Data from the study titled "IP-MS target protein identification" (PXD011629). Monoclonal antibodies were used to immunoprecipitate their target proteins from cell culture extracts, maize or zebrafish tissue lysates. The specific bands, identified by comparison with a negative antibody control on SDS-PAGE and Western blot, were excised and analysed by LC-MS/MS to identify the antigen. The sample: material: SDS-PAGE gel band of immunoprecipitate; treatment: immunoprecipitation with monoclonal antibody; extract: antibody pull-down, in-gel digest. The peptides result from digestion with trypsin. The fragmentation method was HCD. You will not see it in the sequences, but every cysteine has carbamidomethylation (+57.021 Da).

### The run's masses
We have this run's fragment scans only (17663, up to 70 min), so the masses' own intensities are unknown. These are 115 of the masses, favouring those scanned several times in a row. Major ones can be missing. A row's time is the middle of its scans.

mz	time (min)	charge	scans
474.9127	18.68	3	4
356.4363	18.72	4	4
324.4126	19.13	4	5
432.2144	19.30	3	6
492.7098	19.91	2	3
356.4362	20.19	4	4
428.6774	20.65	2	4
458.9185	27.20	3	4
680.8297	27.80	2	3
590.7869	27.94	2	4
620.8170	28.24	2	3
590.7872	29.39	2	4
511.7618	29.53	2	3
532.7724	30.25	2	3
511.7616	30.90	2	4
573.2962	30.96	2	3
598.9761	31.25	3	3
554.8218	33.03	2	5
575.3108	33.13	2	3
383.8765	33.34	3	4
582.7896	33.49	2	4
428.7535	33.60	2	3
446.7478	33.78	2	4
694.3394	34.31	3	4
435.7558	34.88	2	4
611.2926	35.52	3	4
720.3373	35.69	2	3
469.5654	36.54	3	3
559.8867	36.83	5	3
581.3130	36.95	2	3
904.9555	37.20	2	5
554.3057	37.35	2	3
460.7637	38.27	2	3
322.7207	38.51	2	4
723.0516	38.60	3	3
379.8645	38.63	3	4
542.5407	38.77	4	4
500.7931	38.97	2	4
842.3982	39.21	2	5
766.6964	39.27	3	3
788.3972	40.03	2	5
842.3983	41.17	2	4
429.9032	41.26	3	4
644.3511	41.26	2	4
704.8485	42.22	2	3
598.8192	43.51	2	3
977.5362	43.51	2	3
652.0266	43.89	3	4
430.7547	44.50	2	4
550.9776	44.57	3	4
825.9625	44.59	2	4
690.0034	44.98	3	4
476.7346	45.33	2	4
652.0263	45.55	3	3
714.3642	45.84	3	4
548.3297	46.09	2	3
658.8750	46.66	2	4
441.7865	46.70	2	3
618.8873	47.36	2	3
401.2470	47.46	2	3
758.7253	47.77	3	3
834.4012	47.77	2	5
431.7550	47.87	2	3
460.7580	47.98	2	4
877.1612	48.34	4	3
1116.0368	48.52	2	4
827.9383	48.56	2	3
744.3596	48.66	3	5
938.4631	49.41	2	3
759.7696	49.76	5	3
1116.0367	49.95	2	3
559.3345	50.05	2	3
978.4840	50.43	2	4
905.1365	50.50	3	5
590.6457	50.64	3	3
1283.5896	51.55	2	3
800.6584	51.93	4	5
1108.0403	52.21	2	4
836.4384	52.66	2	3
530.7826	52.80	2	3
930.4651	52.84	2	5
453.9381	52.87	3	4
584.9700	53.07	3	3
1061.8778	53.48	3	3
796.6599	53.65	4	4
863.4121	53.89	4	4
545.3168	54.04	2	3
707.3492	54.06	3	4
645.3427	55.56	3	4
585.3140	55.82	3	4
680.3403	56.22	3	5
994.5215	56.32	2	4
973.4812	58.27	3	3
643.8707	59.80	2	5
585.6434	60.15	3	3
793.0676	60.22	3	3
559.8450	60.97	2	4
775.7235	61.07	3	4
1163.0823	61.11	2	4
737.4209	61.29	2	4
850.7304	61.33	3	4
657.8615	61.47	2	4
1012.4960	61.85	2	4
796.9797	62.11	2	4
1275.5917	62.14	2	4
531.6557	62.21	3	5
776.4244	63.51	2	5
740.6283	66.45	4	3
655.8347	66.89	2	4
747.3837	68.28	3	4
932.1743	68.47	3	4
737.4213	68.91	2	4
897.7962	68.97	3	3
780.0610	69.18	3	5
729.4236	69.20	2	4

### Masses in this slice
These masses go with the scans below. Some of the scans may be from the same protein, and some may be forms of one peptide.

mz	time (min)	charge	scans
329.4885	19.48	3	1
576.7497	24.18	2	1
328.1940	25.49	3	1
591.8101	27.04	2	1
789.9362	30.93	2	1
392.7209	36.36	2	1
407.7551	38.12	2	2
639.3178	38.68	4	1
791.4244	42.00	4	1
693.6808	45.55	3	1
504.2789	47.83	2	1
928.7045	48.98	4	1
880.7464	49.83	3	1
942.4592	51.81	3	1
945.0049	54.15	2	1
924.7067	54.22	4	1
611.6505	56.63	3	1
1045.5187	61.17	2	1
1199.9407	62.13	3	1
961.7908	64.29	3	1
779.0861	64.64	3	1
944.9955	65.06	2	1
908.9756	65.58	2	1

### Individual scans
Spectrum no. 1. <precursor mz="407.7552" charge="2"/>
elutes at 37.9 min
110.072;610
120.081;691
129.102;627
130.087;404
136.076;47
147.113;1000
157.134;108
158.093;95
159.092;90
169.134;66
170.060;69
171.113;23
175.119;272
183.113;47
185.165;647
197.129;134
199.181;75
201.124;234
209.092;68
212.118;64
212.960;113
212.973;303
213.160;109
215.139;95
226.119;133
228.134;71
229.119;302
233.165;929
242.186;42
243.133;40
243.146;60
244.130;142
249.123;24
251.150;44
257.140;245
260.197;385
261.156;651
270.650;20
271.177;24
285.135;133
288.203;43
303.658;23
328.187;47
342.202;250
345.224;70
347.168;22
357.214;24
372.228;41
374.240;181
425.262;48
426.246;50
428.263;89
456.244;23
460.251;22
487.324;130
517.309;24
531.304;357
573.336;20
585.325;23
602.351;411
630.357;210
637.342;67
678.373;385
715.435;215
Proposed peptides:
  VLEVINK [50%]
  VIEVINK [50%]
The sequence fits with Ile and with Leu.
What each peak is for the leading candidate:
147.113 y(1)
261.156 y(2)
374.240 y(3)
602.351 y(5)
715.435 y(6)
213.160 b(2)
342.202 b(3)
129.102 y(1)-H2O
130.087 y(1)-NH3
243.146 y(2)-H2O
244.130 y(2)-NH3
357.214 y(3)-NH3
585.325 y(5)-NH3
185.165 a(2)
456.244 internal-EVIN

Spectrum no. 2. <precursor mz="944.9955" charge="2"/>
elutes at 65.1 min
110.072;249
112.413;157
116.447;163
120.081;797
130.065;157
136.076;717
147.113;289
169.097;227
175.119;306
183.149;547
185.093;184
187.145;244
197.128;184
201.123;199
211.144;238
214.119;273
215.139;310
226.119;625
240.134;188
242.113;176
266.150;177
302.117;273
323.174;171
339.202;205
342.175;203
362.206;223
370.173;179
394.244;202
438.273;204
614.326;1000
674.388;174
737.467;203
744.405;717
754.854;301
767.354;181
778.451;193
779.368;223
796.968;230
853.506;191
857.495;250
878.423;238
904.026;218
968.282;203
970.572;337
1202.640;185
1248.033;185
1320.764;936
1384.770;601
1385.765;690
Proposed peptides: unknown

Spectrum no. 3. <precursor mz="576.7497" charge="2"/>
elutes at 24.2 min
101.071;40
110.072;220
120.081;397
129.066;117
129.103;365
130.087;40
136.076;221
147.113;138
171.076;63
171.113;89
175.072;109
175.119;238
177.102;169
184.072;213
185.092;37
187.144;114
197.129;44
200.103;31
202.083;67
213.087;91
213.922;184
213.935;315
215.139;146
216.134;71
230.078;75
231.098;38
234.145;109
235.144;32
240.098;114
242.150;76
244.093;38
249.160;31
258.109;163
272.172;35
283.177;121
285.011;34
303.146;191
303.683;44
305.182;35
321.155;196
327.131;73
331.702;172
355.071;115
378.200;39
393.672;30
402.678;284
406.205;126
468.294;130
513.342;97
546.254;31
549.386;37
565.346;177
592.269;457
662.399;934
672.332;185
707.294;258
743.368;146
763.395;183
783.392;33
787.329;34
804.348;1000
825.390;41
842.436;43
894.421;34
Proposed peptides:
  GSGFPDGEGSSR [99%]
What each peak is:
175.119 y(1)
406.205 y(4)
592.269 y(6)
707.294 y(7)
804.348 y(8)
402.678 y(8)²⁺
202.083 b(3)
787.329 y(8)-NH3
393.672 y(8)-H2O²⁺
184.072 b(3)-H2O
244.093 internal-GEG
120.081 immonium F

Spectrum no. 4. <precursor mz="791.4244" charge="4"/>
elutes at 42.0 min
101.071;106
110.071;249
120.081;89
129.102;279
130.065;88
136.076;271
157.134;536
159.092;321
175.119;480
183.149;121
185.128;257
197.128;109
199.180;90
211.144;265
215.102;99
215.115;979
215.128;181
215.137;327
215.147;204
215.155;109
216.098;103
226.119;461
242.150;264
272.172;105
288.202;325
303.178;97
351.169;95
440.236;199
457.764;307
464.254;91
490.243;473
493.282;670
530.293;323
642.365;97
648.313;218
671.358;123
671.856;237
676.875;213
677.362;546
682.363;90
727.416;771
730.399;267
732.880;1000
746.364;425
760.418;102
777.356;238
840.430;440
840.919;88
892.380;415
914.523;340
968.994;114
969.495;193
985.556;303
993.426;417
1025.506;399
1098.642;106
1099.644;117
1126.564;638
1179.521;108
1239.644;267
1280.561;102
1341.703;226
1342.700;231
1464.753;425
Proposed peptides:
  AIASLHHLAALQGSISQPQITGQGTLEHQR [99%]
What each peak is:
175.119 y(1)
303.178 y(2)
440.236 y(3)
682.363 y(5)
840.430 y(7)
1025.506 y(9)
1126.564 y(10)
1239.644 y(11)
1464.753 y(13)
732.880 y(13)²⁺
968.994 y(18)²⁺
185.128 b(2)
730.399 b(7)
914.523 b(9)
457.764 b(9)²⁺
985.556 b(10)
493.282 b(10)²⁺
1098.642 b(11)
642.365 b(13)²⁺
676.875 b(14)-H2O²⁺
677.362 b(14)-NH3²⁺
157.134 a(2)
197.128 internal-IT-H2O
215.137 internal-IT
216.098 internal-SQ
226.119 internal-QP
242.150 internal-LQ
101.071 immonium Q
110.071 immonium H
969.495 y(18)²⁺ 13C
1099.644 b(11) 13C

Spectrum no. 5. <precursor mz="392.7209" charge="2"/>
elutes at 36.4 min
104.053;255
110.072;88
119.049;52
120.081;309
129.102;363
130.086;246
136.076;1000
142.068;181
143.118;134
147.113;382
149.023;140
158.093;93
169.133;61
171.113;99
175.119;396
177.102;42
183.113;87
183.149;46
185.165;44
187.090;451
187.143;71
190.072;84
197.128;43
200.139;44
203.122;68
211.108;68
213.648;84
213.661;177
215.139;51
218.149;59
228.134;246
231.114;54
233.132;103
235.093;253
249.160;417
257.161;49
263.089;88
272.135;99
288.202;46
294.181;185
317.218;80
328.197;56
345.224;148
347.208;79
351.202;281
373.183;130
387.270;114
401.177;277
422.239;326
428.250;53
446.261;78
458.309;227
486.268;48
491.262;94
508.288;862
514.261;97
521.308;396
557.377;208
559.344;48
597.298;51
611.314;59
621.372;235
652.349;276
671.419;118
Proposed peptides:
  KSFAGFK [70%]
What each peak is:
147.113 y(1)
294.181 y(2)
351.202 y(3)
422.239 y(4)
491.262 b(5)
129.102 y(1)-H2O
130.086 y(1)-NH3
120.081 immonium F

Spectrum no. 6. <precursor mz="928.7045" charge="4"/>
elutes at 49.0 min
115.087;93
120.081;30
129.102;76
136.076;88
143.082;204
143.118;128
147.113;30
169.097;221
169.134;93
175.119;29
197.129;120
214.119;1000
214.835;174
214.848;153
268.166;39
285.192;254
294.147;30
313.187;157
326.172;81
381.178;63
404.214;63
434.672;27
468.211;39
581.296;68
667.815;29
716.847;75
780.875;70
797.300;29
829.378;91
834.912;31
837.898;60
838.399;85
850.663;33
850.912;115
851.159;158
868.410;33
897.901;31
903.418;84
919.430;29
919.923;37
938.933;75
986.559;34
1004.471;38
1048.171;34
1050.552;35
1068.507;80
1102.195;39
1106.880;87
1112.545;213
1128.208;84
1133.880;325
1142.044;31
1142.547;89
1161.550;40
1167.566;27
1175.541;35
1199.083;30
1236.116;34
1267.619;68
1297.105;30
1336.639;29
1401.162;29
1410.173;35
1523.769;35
Proposed peptides:
  AAAVPVEFQEHHLSEVQNMASEEKLEQVLSSM(+15.99)K [90%]
What each peak is:
147.113 y(1)
294.147 y(2)
381.178 y(3)
468.211 y(4)
581.296 y(5)
1050.552 y(9)
1523.769 y(13)
1142.044 y(20)²⁺
1068.507 y(27)³⁺
1133.880 y(29)³⁺
143.082 b(2)
214.119 b(3)
313.187 b(4)
129.102 y(1)-H2O
404.214 y(4)-CH4SO
115.087 a(2)
285.192 a(4)
268.166 internal-AVP
326.172 internal-PVE
120.081 immonium F

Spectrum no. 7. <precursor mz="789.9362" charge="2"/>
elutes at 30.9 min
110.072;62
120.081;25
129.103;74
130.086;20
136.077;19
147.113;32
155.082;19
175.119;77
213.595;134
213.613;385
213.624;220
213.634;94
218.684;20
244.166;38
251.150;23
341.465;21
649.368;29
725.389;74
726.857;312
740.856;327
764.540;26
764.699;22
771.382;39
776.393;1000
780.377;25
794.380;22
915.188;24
Proposed peptides: no peptide assigned

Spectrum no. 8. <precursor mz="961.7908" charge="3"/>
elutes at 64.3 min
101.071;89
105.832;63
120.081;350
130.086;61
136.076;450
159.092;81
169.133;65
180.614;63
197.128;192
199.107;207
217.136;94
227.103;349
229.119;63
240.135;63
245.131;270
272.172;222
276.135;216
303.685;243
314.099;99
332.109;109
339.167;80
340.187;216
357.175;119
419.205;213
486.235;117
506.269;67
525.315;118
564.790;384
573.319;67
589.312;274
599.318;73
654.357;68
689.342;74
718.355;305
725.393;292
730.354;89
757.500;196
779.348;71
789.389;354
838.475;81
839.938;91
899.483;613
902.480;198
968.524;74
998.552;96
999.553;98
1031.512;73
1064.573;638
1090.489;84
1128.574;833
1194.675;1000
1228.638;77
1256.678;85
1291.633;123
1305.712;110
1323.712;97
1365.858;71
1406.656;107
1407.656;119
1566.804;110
Proposed peptides:
  DSEMGQQSLLFQIDYPEIAEGIM(+15.99)PR [90%]
What each peak is:
272.172 y(2)
419.205 y(3)
589.312 y(5)
718.355 y(6)
789.389 y(7)
902.480 y(8)
1031.512 y(9)
1128.574 y(10)
564.790 y(10)²⁺
1291.633 y(11)
1406.656 y(12)
332.109 b(3)
525.315 y(5)-CH4SO
654.357 y(6)-CH4SO
725.393 y(7)-CH4SO
838.475 y(8)-CH4SO
1064.573 y(10)-CH4SO
314.099 b(3)-H2O
340.187 internal-PEI
357.175 internal-QID
101.071 immonium Q
120.081 immonium F
136.076 immonium Y
1407.656 y(12) 13C

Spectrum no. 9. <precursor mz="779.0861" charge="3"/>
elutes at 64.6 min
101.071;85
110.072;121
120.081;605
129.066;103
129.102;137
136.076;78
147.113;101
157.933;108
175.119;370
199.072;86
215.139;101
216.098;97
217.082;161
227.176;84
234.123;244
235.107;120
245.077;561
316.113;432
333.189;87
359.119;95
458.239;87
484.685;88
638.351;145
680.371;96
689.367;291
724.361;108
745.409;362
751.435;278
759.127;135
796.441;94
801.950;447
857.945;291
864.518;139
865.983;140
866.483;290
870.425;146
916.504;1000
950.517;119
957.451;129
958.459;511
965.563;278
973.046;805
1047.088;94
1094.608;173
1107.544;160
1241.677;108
Proposed peptides: unknown

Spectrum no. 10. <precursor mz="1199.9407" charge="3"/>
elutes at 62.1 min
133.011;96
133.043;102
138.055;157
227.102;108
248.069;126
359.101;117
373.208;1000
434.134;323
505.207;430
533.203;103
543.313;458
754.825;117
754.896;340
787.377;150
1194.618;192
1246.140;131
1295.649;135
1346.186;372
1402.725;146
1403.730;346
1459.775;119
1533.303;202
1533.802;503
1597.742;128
Proposed peptides: not identified

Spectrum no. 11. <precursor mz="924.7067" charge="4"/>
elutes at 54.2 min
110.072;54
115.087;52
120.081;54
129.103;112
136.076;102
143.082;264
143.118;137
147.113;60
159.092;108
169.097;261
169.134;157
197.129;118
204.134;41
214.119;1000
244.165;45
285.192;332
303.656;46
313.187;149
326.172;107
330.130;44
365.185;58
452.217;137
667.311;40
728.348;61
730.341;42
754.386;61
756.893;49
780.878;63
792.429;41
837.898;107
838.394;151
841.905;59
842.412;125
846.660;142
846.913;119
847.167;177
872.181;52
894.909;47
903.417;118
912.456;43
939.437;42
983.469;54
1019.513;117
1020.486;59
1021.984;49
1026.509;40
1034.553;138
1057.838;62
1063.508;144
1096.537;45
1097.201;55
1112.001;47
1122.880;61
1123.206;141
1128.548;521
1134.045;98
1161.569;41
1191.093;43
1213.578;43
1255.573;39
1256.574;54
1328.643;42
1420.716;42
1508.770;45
Compared with scan 6, this peptide measures about 15.99 Da lighter. Recurring here: scan 6's b(2), b(3), b(4) and y(1). Shifted by that mass, divided by the ion's charge: that scan's y(3) to 365.185, y(4) to 452.217, y(9) to 1034.553, y(20)²⁺ to 1134.045, y(29)³⁺ to 1128.548.
Proposed peptides:
  AAAVPVEFQEHHLSEVQNMASEEKLEQVLSSMK [90%]
What each peak is:
147.113 y(1)
365.185 y(3)
452.217 y(4)
792.429 y(7)
1034.553 y(9)
754.386 y(13)²⁺
912.456 y(16)²⁺
1134.045 y(20)²⁺
1128.548 y(29)³⁺
1161.569 y(30)³⁺
143.082 b(2)
214.119 b(3)
313.187 b(4)
129.103 y(1)-H2O
846.913 y(15)-NH3²⁺
115.087 a(2)
285.192 a(4)
169.134 internal-VP-CO
197.129 internal-VP
326.172 internal-PVE
730.341 internal-PVEFQE
110.072 immonium H
120.081 immonium F

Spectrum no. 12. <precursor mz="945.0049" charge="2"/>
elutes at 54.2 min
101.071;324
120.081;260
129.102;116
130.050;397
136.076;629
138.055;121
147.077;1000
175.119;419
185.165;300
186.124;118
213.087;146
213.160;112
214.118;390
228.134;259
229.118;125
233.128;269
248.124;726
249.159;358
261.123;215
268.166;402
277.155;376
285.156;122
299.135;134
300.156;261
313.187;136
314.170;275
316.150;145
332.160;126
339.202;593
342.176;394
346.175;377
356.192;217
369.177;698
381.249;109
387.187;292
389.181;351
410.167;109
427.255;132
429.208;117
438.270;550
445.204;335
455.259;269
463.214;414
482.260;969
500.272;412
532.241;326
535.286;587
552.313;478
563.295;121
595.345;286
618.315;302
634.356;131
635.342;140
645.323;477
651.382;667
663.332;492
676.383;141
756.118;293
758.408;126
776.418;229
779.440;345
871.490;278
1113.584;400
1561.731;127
Proposed peptides:
  IYSVEALPVAAVNVQSTQ [90%]
What each peak is:
147.077 y(1)
248.124 y(2)
463.214 y(4)
1113.584 y(11)
277.155 b(2)
663.332 b(6)
776.418 b(7)
130.050 y(1)-NH3
445.204 y(4)-H2O
346.175 b(3)-H2O
645.323 b(6)-H2O
758.408 b(7)-H2O
249.159 a(2)
635.342 a(6)
268.166 internal-PVA
285.156 internal-AVN
300.156 internal-VEA
313.187 internal-VNV
314.170 internal-EAL
316.150 internal-SVE
339.202 internal-PVAA
342.176 internal-NVQ
356.192 internal-AAVN
381.249 internal-ALPV
387.187 internal-SVEA
429.208 internal-NVQS
438.270 internal-PVAAV
552.313 internal-PVAAVN
101.071 immonium Q
136.076 immonium Y

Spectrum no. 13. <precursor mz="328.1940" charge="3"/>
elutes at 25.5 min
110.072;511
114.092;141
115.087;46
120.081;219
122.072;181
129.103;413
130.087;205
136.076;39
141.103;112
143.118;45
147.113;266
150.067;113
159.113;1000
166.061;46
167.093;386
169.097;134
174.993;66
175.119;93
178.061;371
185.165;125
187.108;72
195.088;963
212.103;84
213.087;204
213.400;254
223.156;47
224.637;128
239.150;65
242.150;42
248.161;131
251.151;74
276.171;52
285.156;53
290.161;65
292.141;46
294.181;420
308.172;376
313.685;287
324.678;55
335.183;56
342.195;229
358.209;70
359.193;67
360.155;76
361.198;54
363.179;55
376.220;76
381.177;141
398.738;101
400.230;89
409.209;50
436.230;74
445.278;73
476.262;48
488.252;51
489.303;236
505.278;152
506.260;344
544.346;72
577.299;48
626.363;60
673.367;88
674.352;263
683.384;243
Proposed peptides:
  SVIGHLQTK [99%]
What each peak is:
147.113 y(1)
248.161 y(2)
376.220 y(3)
489.303 y(4)
626.363 y(5)
313.685 y(5)²⁺
683.384 y(6)
342.195 y(6)²⁺
398.738 y(7)²⁺
187.108 b(2)
129.103 y(1)-H2O
130.087 y(1)-NH3
358.209 y(3)-H2O
359.193 y(3)-NH3
169.097 b(2)-H2O
476.262 b(5)-H2O
159.113 a(2)
308.172 internal-IGH
436.230 internal-GHLQ
110.072 immonium H

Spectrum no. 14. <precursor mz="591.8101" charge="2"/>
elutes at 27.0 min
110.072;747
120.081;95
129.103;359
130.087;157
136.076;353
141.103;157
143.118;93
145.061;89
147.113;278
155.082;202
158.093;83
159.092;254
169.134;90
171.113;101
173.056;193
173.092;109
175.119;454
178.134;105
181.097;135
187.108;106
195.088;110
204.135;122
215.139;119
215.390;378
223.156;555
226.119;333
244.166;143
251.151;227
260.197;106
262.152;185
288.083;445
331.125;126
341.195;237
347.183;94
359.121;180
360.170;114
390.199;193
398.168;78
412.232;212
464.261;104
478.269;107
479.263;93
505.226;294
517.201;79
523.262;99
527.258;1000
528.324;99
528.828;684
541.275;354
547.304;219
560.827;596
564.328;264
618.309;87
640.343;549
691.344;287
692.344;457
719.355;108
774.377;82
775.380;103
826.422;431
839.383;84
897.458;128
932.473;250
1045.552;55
Proposed peptides:
  HINVTIN(+0.98)GGEK [98%]
What each peak is:
147.113 y(1)
390.199 y(4)
505.226 y(5)
618.309 y(6)
719.355 y(7)
932.473 y(9)
1045.552 y(10)
251.151 b(2)
464.261 b(4)
129.103 y(1)-H2O
130.087 y(1)-NH3
347.183 b(3)-H2O
547.304 b(5)-H2O
223.156 a(2)
359.121 internal-N(+0.98)GGE
110.072 immonium H

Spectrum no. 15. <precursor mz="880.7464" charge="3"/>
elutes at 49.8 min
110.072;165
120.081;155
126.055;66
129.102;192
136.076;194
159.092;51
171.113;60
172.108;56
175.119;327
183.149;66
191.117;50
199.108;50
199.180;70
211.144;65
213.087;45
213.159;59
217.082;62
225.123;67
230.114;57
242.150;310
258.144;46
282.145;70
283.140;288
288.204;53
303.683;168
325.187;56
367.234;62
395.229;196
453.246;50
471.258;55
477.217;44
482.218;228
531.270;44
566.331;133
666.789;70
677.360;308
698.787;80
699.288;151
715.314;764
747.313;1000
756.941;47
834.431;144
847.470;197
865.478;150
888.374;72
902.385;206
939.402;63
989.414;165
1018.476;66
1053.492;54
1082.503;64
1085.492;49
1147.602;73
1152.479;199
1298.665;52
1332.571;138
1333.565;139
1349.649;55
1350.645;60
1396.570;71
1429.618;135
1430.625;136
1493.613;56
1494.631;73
Proposed peptides:
  LQTQPPSLPGQPPM(+15.99)YSGTFDCFR [90%]
What each peak is:
175.119 y(1)
482.218 y(3)
902.385 y(7)
989.414 y(8)
1152.479 y(9)
1396.570 y(11)
698.787 y(11)²⁺
1493.613 y(12)
747.313 y(12)²⁺
888.374 y(15)²⁺
1085.492 y(19)²⁺
242.150 b(2)
471.258 b(4)
865.478 b(8)
1147.602 b(11)
1332.571 y(11)-CH4SO
666.789 y(11)-CH4SO²⁺
1429.618 y(12)-CH4SO
715.314 y(12)-CH4SO²⁺
1053.492 y(19)-CH4SO²⁺
225.123 b(2)-NH3
325.187 b(3)-H2O
453.246 b(4)-H2O
847.470 b(8)-H2O
183.149 internal-LP-CO
211.144 internal-LP
230.114 internal-QT
282.145 internal-PPS
283.140 internal-PGQ
395.229 internal-PPSL
120.081 immonium F
136.076 immonium Y
1333.565 y(11)-CH4SO 13C
1430.625 y(12)-CH4SO 13C

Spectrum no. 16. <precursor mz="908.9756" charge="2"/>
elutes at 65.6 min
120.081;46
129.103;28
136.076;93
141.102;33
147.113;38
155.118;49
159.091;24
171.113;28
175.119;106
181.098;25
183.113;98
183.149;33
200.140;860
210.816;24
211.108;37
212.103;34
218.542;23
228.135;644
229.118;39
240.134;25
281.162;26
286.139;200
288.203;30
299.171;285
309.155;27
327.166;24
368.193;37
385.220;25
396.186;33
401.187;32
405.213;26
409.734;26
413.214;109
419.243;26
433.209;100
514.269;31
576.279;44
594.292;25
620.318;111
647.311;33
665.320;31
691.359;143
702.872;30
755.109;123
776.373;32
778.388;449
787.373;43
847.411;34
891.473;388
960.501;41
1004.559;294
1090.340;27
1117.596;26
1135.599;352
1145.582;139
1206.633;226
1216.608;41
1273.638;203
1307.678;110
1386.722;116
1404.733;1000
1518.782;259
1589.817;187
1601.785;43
Proposed peptides:
  NIANPTAMLLSASNMLR [99%]
What each peak is:
175.119 y(1)
288.203 y(2)
419.243 y(3)
620.318 y(5)
691.359 y(6)
778.388 y(7)
891.473 y(8)
1004.559 y(9)
1135.599 y(10)
1206.633 y(11)
1307.678 y(12)
1404.733 y(13)
702.872 y(13)²⁺
1518.782 y(14)
1589.817 y(15)
228.135 b(2)
299.171 b(3)
413.214 b(4)
1117.596 y(10)-H2O
1386.722 y(13)-H2O
211.108 b(2)-NH3
281.162 b(3)-H2O
396.186 b(4)-NH3
594.292 b(6)-NH3
665.320 b(7)-NH3
200.140 a(2)
385.220 a(4)
212.103 internal-NP
401.187 internal-PTAM
514.269 internal-PTAML

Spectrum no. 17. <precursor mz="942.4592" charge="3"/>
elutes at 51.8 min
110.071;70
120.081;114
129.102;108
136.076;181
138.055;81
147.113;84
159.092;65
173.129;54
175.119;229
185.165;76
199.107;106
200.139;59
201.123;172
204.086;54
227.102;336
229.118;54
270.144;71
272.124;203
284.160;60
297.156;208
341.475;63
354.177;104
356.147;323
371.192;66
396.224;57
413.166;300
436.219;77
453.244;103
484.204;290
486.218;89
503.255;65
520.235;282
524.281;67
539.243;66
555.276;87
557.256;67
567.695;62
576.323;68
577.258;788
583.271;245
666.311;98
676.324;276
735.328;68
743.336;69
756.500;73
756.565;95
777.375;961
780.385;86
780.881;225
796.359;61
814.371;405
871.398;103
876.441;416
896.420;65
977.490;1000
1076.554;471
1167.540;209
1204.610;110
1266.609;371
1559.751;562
Proposed peptides:
  N(+0.98)GVVDAWAGPAQVPEEGAVTVTVGGSGGDK [98%]
What each peak is:
147.113 y(1)
520.235 y(6)
577.258 y(7)
676.324 y(8)
777.375 y(9)
876.441 y(10)
977.490 y(11)
1076.554 y(12)
1204.610 y(14)
1559.751 y(17)
780.385 y(17)²⁺
272.124 b(3)
371.192 b(4)
486.218 b(5)
557.256 b(6)
743.336 b(7)
814.371 b(8)
871.398 b(9)
1167.540 b(12)
1266.609 b(13)
129.102 y(1)-H2O
539.243 b(6)-H2O
796.359 b(8)-H2O
173.129 internal-VT-CO
199.107 internal-PE-CO
201.123 internal-VT
227.102 internal-PE
297.156 internal-PAQ
354.177 internal-GPAQ
356.147 internal-PEE
396.224 internal-PAQV
413.166 internal-PEEG
484.204 internal-PEEGA
583.271 internal-PEEGAV
159.092 immonium W

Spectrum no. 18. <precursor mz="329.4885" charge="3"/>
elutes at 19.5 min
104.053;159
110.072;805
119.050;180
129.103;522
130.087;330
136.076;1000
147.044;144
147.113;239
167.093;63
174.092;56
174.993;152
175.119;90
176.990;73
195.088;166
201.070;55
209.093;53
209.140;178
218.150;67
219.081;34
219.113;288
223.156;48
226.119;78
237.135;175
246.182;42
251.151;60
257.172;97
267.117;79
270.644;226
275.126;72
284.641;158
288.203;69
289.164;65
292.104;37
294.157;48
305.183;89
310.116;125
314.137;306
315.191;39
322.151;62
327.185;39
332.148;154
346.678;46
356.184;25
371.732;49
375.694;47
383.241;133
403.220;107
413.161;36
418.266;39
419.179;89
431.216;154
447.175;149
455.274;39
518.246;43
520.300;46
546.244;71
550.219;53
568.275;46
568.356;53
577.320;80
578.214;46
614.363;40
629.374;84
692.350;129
Proposed peptides:
  YMDGHHVK [99%]
What each peak is:
147.113 y(1)
246.182 y(2)
383.241 y(3)
520.300 y(4)
577.320 y(5)
289.164 y(5)²⁺
692.350 y(6)
346.678 y(6)²⁺
129.103 y(1)-H2O
130.087 y(1)-NH3
267.117 a(2)
310.116 internal-DGH
447.175 internal-DGHH
104.053 immonium M
110.072 immonium H
136.076 immonium Y
Likely also present: HGHVHLSAK/3 at m/z 329.18, with b(2) 195.088, y(2) 218.150, y(3) 305.183, b(3) 332.148, y(4) 418.266, b(4) 431.216, b(5) 568.275

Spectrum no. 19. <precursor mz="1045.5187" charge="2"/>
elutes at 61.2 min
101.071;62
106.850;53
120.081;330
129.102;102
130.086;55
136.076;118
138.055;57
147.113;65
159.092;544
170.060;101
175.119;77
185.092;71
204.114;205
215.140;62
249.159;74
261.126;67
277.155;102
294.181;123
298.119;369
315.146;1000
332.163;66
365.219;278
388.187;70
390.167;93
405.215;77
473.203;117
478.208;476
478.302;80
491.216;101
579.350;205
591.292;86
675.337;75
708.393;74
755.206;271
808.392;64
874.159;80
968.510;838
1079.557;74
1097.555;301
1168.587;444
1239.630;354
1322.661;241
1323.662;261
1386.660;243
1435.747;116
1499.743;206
Proposed peptides:
  WQYLLM(+15.99)AAEPYETIAFK [99%]
What each peak is:
147.113 y(1)
294.181 y(2)
365.219 y(3)
478.302 y(4)
579.350 y(5)
708.393 y(6)
968.510 y(8)
1097.555 y(9)
1168.587 y(10)
1239.630 y(11)
1386.660 y(12)
1499.743 y(13)
315.146 b(2)
478.208 b(3)
591.292 b(4)
129.102 y(1)-H2O
130.086 y(1)-NH3
277.155 y(2)-NH3
1322.661 y(12)-CH4SO
1435.747 y(13)-CH4SO
298.119 b(2)-NH3
215.140 internal-TI
261.126 internal-LM(+15.99)
332.163 internal-LM(+15.99)A
390.167 internal-EPY
405.215 internal-QYL
491.216 internal-PYET
675.337 internal-PYETIA
101.071 immonium Q
120.081 immonium F
136.076 immonium Y
159.092 immonium W
1323.662 y(12)-CH4SO 13C

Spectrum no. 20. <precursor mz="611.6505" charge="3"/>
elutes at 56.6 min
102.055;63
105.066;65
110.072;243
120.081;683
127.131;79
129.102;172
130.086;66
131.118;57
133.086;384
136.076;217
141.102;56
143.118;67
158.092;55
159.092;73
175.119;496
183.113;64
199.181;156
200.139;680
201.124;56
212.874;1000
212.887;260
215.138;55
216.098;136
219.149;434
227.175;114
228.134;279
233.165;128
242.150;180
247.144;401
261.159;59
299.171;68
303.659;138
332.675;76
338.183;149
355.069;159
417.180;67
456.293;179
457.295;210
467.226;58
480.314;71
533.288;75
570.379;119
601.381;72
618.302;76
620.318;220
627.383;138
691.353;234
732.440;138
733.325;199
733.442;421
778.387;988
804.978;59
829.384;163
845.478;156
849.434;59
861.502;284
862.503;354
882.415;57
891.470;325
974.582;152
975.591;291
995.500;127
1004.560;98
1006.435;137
Relative to scan 16, the neutral mass is about 15.99 Da heavier. Shared peaks include that scan's b(2), b(3), y(1), y(5), y(6), y(7), y(8) and y(9).
Proposed peptides:
  NIANPTAM(+15.99)LLSASNMLR [99%]
What each peak is:
175.119 y(1)
533.288 y(4)
620.318 y(5)
691.353 y(6)
778.387 y(7)
891.470 y(8)
1004.560 y(9)
228.134 b(2)
299.171 b(3)
829.384 b(8)
158.092 y(1)-NH3
200.139 a(2)
417.180 internal-PTAM(+15.99)

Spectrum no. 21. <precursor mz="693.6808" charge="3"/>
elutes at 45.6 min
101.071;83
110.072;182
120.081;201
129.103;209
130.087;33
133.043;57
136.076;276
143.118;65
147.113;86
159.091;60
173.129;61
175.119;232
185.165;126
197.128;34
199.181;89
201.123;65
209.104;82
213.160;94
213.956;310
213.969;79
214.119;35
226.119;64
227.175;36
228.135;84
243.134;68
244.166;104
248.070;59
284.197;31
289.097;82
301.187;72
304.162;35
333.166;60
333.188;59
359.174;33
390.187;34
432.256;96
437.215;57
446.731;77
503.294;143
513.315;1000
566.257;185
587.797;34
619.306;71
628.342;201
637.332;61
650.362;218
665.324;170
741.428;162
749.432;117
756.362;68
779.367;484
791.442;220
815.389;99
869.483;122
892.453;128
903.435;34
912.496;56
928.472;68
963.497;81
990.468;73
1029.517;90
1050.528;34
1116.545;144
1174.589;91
Proposed peptides:
  HALDEVNLASCQLDPAGLR [99%]
What each peak is:
175.119 y(1)
513.315 y(5)
628.342 y(6)
741.428 y(7)
869.483 y(8)
1029.517 y(9)
1116.545 y(10)
209.104 b(2)
437.215 b(4)
566.257 b(5)
665.324 b(6)
333.166 b(6)²⁺
779.367 b(7)
390.187 b(7)²⁺
892.453 b(8)
446.731 b(8)²⁺
963.497 b(9)
1050.528 b(10)
637.332 a(6)
214.119 internal-VN
226.119 internal-PAG
228.135 internal-NL
248.070 internal-SC
289.097 internal-CQ
101.071 immonium Q
110.072 immonium H
133.043 immonium C(cam)

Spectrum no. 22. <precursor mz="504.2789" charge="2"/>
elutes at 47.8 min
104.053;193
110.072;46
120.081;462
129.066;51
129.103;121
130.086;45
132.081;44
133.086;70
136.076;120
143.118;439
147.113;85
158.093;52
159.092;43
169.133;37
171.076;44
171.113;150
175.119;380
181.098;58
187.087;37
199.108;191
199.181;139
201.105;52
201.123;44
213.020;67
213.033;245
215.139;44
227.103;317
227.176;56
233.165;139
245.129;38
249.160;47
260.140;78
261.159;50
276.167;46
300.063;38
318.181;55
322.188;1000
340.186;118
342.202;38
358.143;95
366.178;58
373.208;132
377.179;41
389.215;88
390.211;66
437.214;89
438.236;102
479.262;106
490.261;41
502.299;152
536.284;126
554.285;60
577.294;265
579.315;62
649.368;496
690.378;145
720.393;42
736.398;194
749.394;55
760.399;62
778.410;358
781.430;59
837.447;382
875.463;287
Proposed peptides: no reliable match

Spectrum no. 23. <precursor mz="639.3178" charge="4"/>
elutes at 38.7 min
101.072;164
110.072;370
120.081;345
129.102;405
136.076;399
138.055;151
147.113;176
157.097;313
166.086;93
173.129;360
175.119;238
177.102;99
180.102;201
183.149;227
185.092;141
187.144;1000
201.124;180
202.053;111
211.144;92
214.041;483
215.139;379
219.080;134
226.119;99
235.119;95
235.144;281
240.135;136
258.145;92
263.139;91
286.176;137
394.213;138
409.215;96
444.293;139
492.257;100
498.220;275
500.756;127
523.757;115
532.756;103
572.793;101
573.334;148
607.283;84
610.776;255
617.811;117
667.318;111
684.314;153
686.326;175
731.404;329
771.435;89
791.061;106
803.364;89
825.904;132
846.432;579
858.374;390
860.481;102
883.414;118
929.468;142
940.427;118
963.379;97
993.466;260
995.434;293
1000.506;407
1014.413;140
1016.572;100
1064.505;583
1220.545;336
Proposed peptides:
  SPLEKPHN(+0.98)GLLFPQHGDYQYGR [95%]
What each peak is:
175.119 y(1)
686.326 y(5)
858.374 y(7)
995.434 y(8)
498.220 y(8)²⁺
1220.545 y(10)
610.776 y(10)²⁺
684.314 y(11)²⁺
825.904 y(14)²⁺
883.414 y(15)²⁺
667.318 y(17)³⁺
185.092 b(2)
157.097 a(2)
492.257 internal-EKPH
101.072 immonium Q
110.072 immonium H
120.081 immonium F
136.076 immonium Y

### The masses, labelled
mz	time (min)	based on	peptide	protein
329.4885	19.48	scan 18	YMDGHHVK	TIMM50
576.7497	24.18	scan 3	GSGFPDGEGSSR	SPN
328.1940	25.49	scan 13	SVIGHLQTK	IDH3B
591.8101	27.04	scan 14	HINVTIN(+0.98)GGEK	ABCC1
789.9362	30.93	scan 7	unassigned	-
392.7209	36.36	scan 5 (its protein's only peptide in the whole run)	KSFAGFK (uncertain)	phf13, if the peptide is right (rests on one peptide)
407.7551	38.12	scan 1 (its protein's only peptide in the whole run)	VLEVINK (I or L uncertain)	PLCL1 (rests on one peptide)
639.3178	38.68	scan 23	SPLEKPHN(+0.98)GLLFPQHGDYQYGR	SLC35E1
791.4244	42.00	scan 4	AIASLHHLAALQGSISQPQITGQGTLEHQR	INTS10
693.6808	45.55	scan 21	HALDEVNLASCQLDPAGLR	NLRX1
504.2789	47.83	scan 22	unassigned	-
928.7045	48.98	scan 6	AAAVPVEFQEHHLSEVQNMASEEKLEQVLSSM(+15.99)K	IDH3B
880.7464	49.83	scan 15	LQTQPPSLPGQPPM(+15.99)YSGTFDCFR	SLC25A20
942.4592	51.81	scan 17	N(+0.98)GVVDAWAGPAQVPEEGAVTVTVGGSGGDK	SPN
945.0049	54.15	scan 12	IYSVEALPVAAVNVQSTQ	FASTKD2
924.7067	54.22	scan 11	AAAVPVEFQEHHLSEVQNMASEEKLEQVLSSMK	IDH3B
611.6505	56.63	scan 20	NIANPTAM(+15.99)LLSASNMLR	IDH3B
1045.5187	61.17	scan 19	WQYLLM(+15.99)AAEPYETIAFK	SF3A2
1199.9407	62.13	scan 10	unassigned	-
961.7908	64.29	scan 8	DSEMGQQSLLFQIDYPEIAEGIM(+15.99)PR	SF3A2
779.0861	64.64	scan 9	unassigned	-
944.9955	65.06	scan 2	unassigned	-
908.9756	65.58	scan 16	NIANPTAMLLSASNMLR	IDH3B

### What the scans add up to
- Scans 3 and 17: 2 peptides of Leukosialin (SPN, P16150, Homo sapiens). These scans cover residues 297-338 of its 400 residues.
- Scans 6, 11, 13, 16 and 20: 3 peptides of Isocitrate dehydrogenase [NAD] subunit beta, mitochondrial (IDH3B, O43837, Homo sapiens). These scans cover residues 73-105, 318-334 and 375-383 of its 385 residues.
- Scans 8 and 19: 2 peptides of Splicing factor 3A subunit 2 (SF3A2, Q15428, Homo sapiens). These scans cover residues 124-148 and 166-182 of its 464 residues.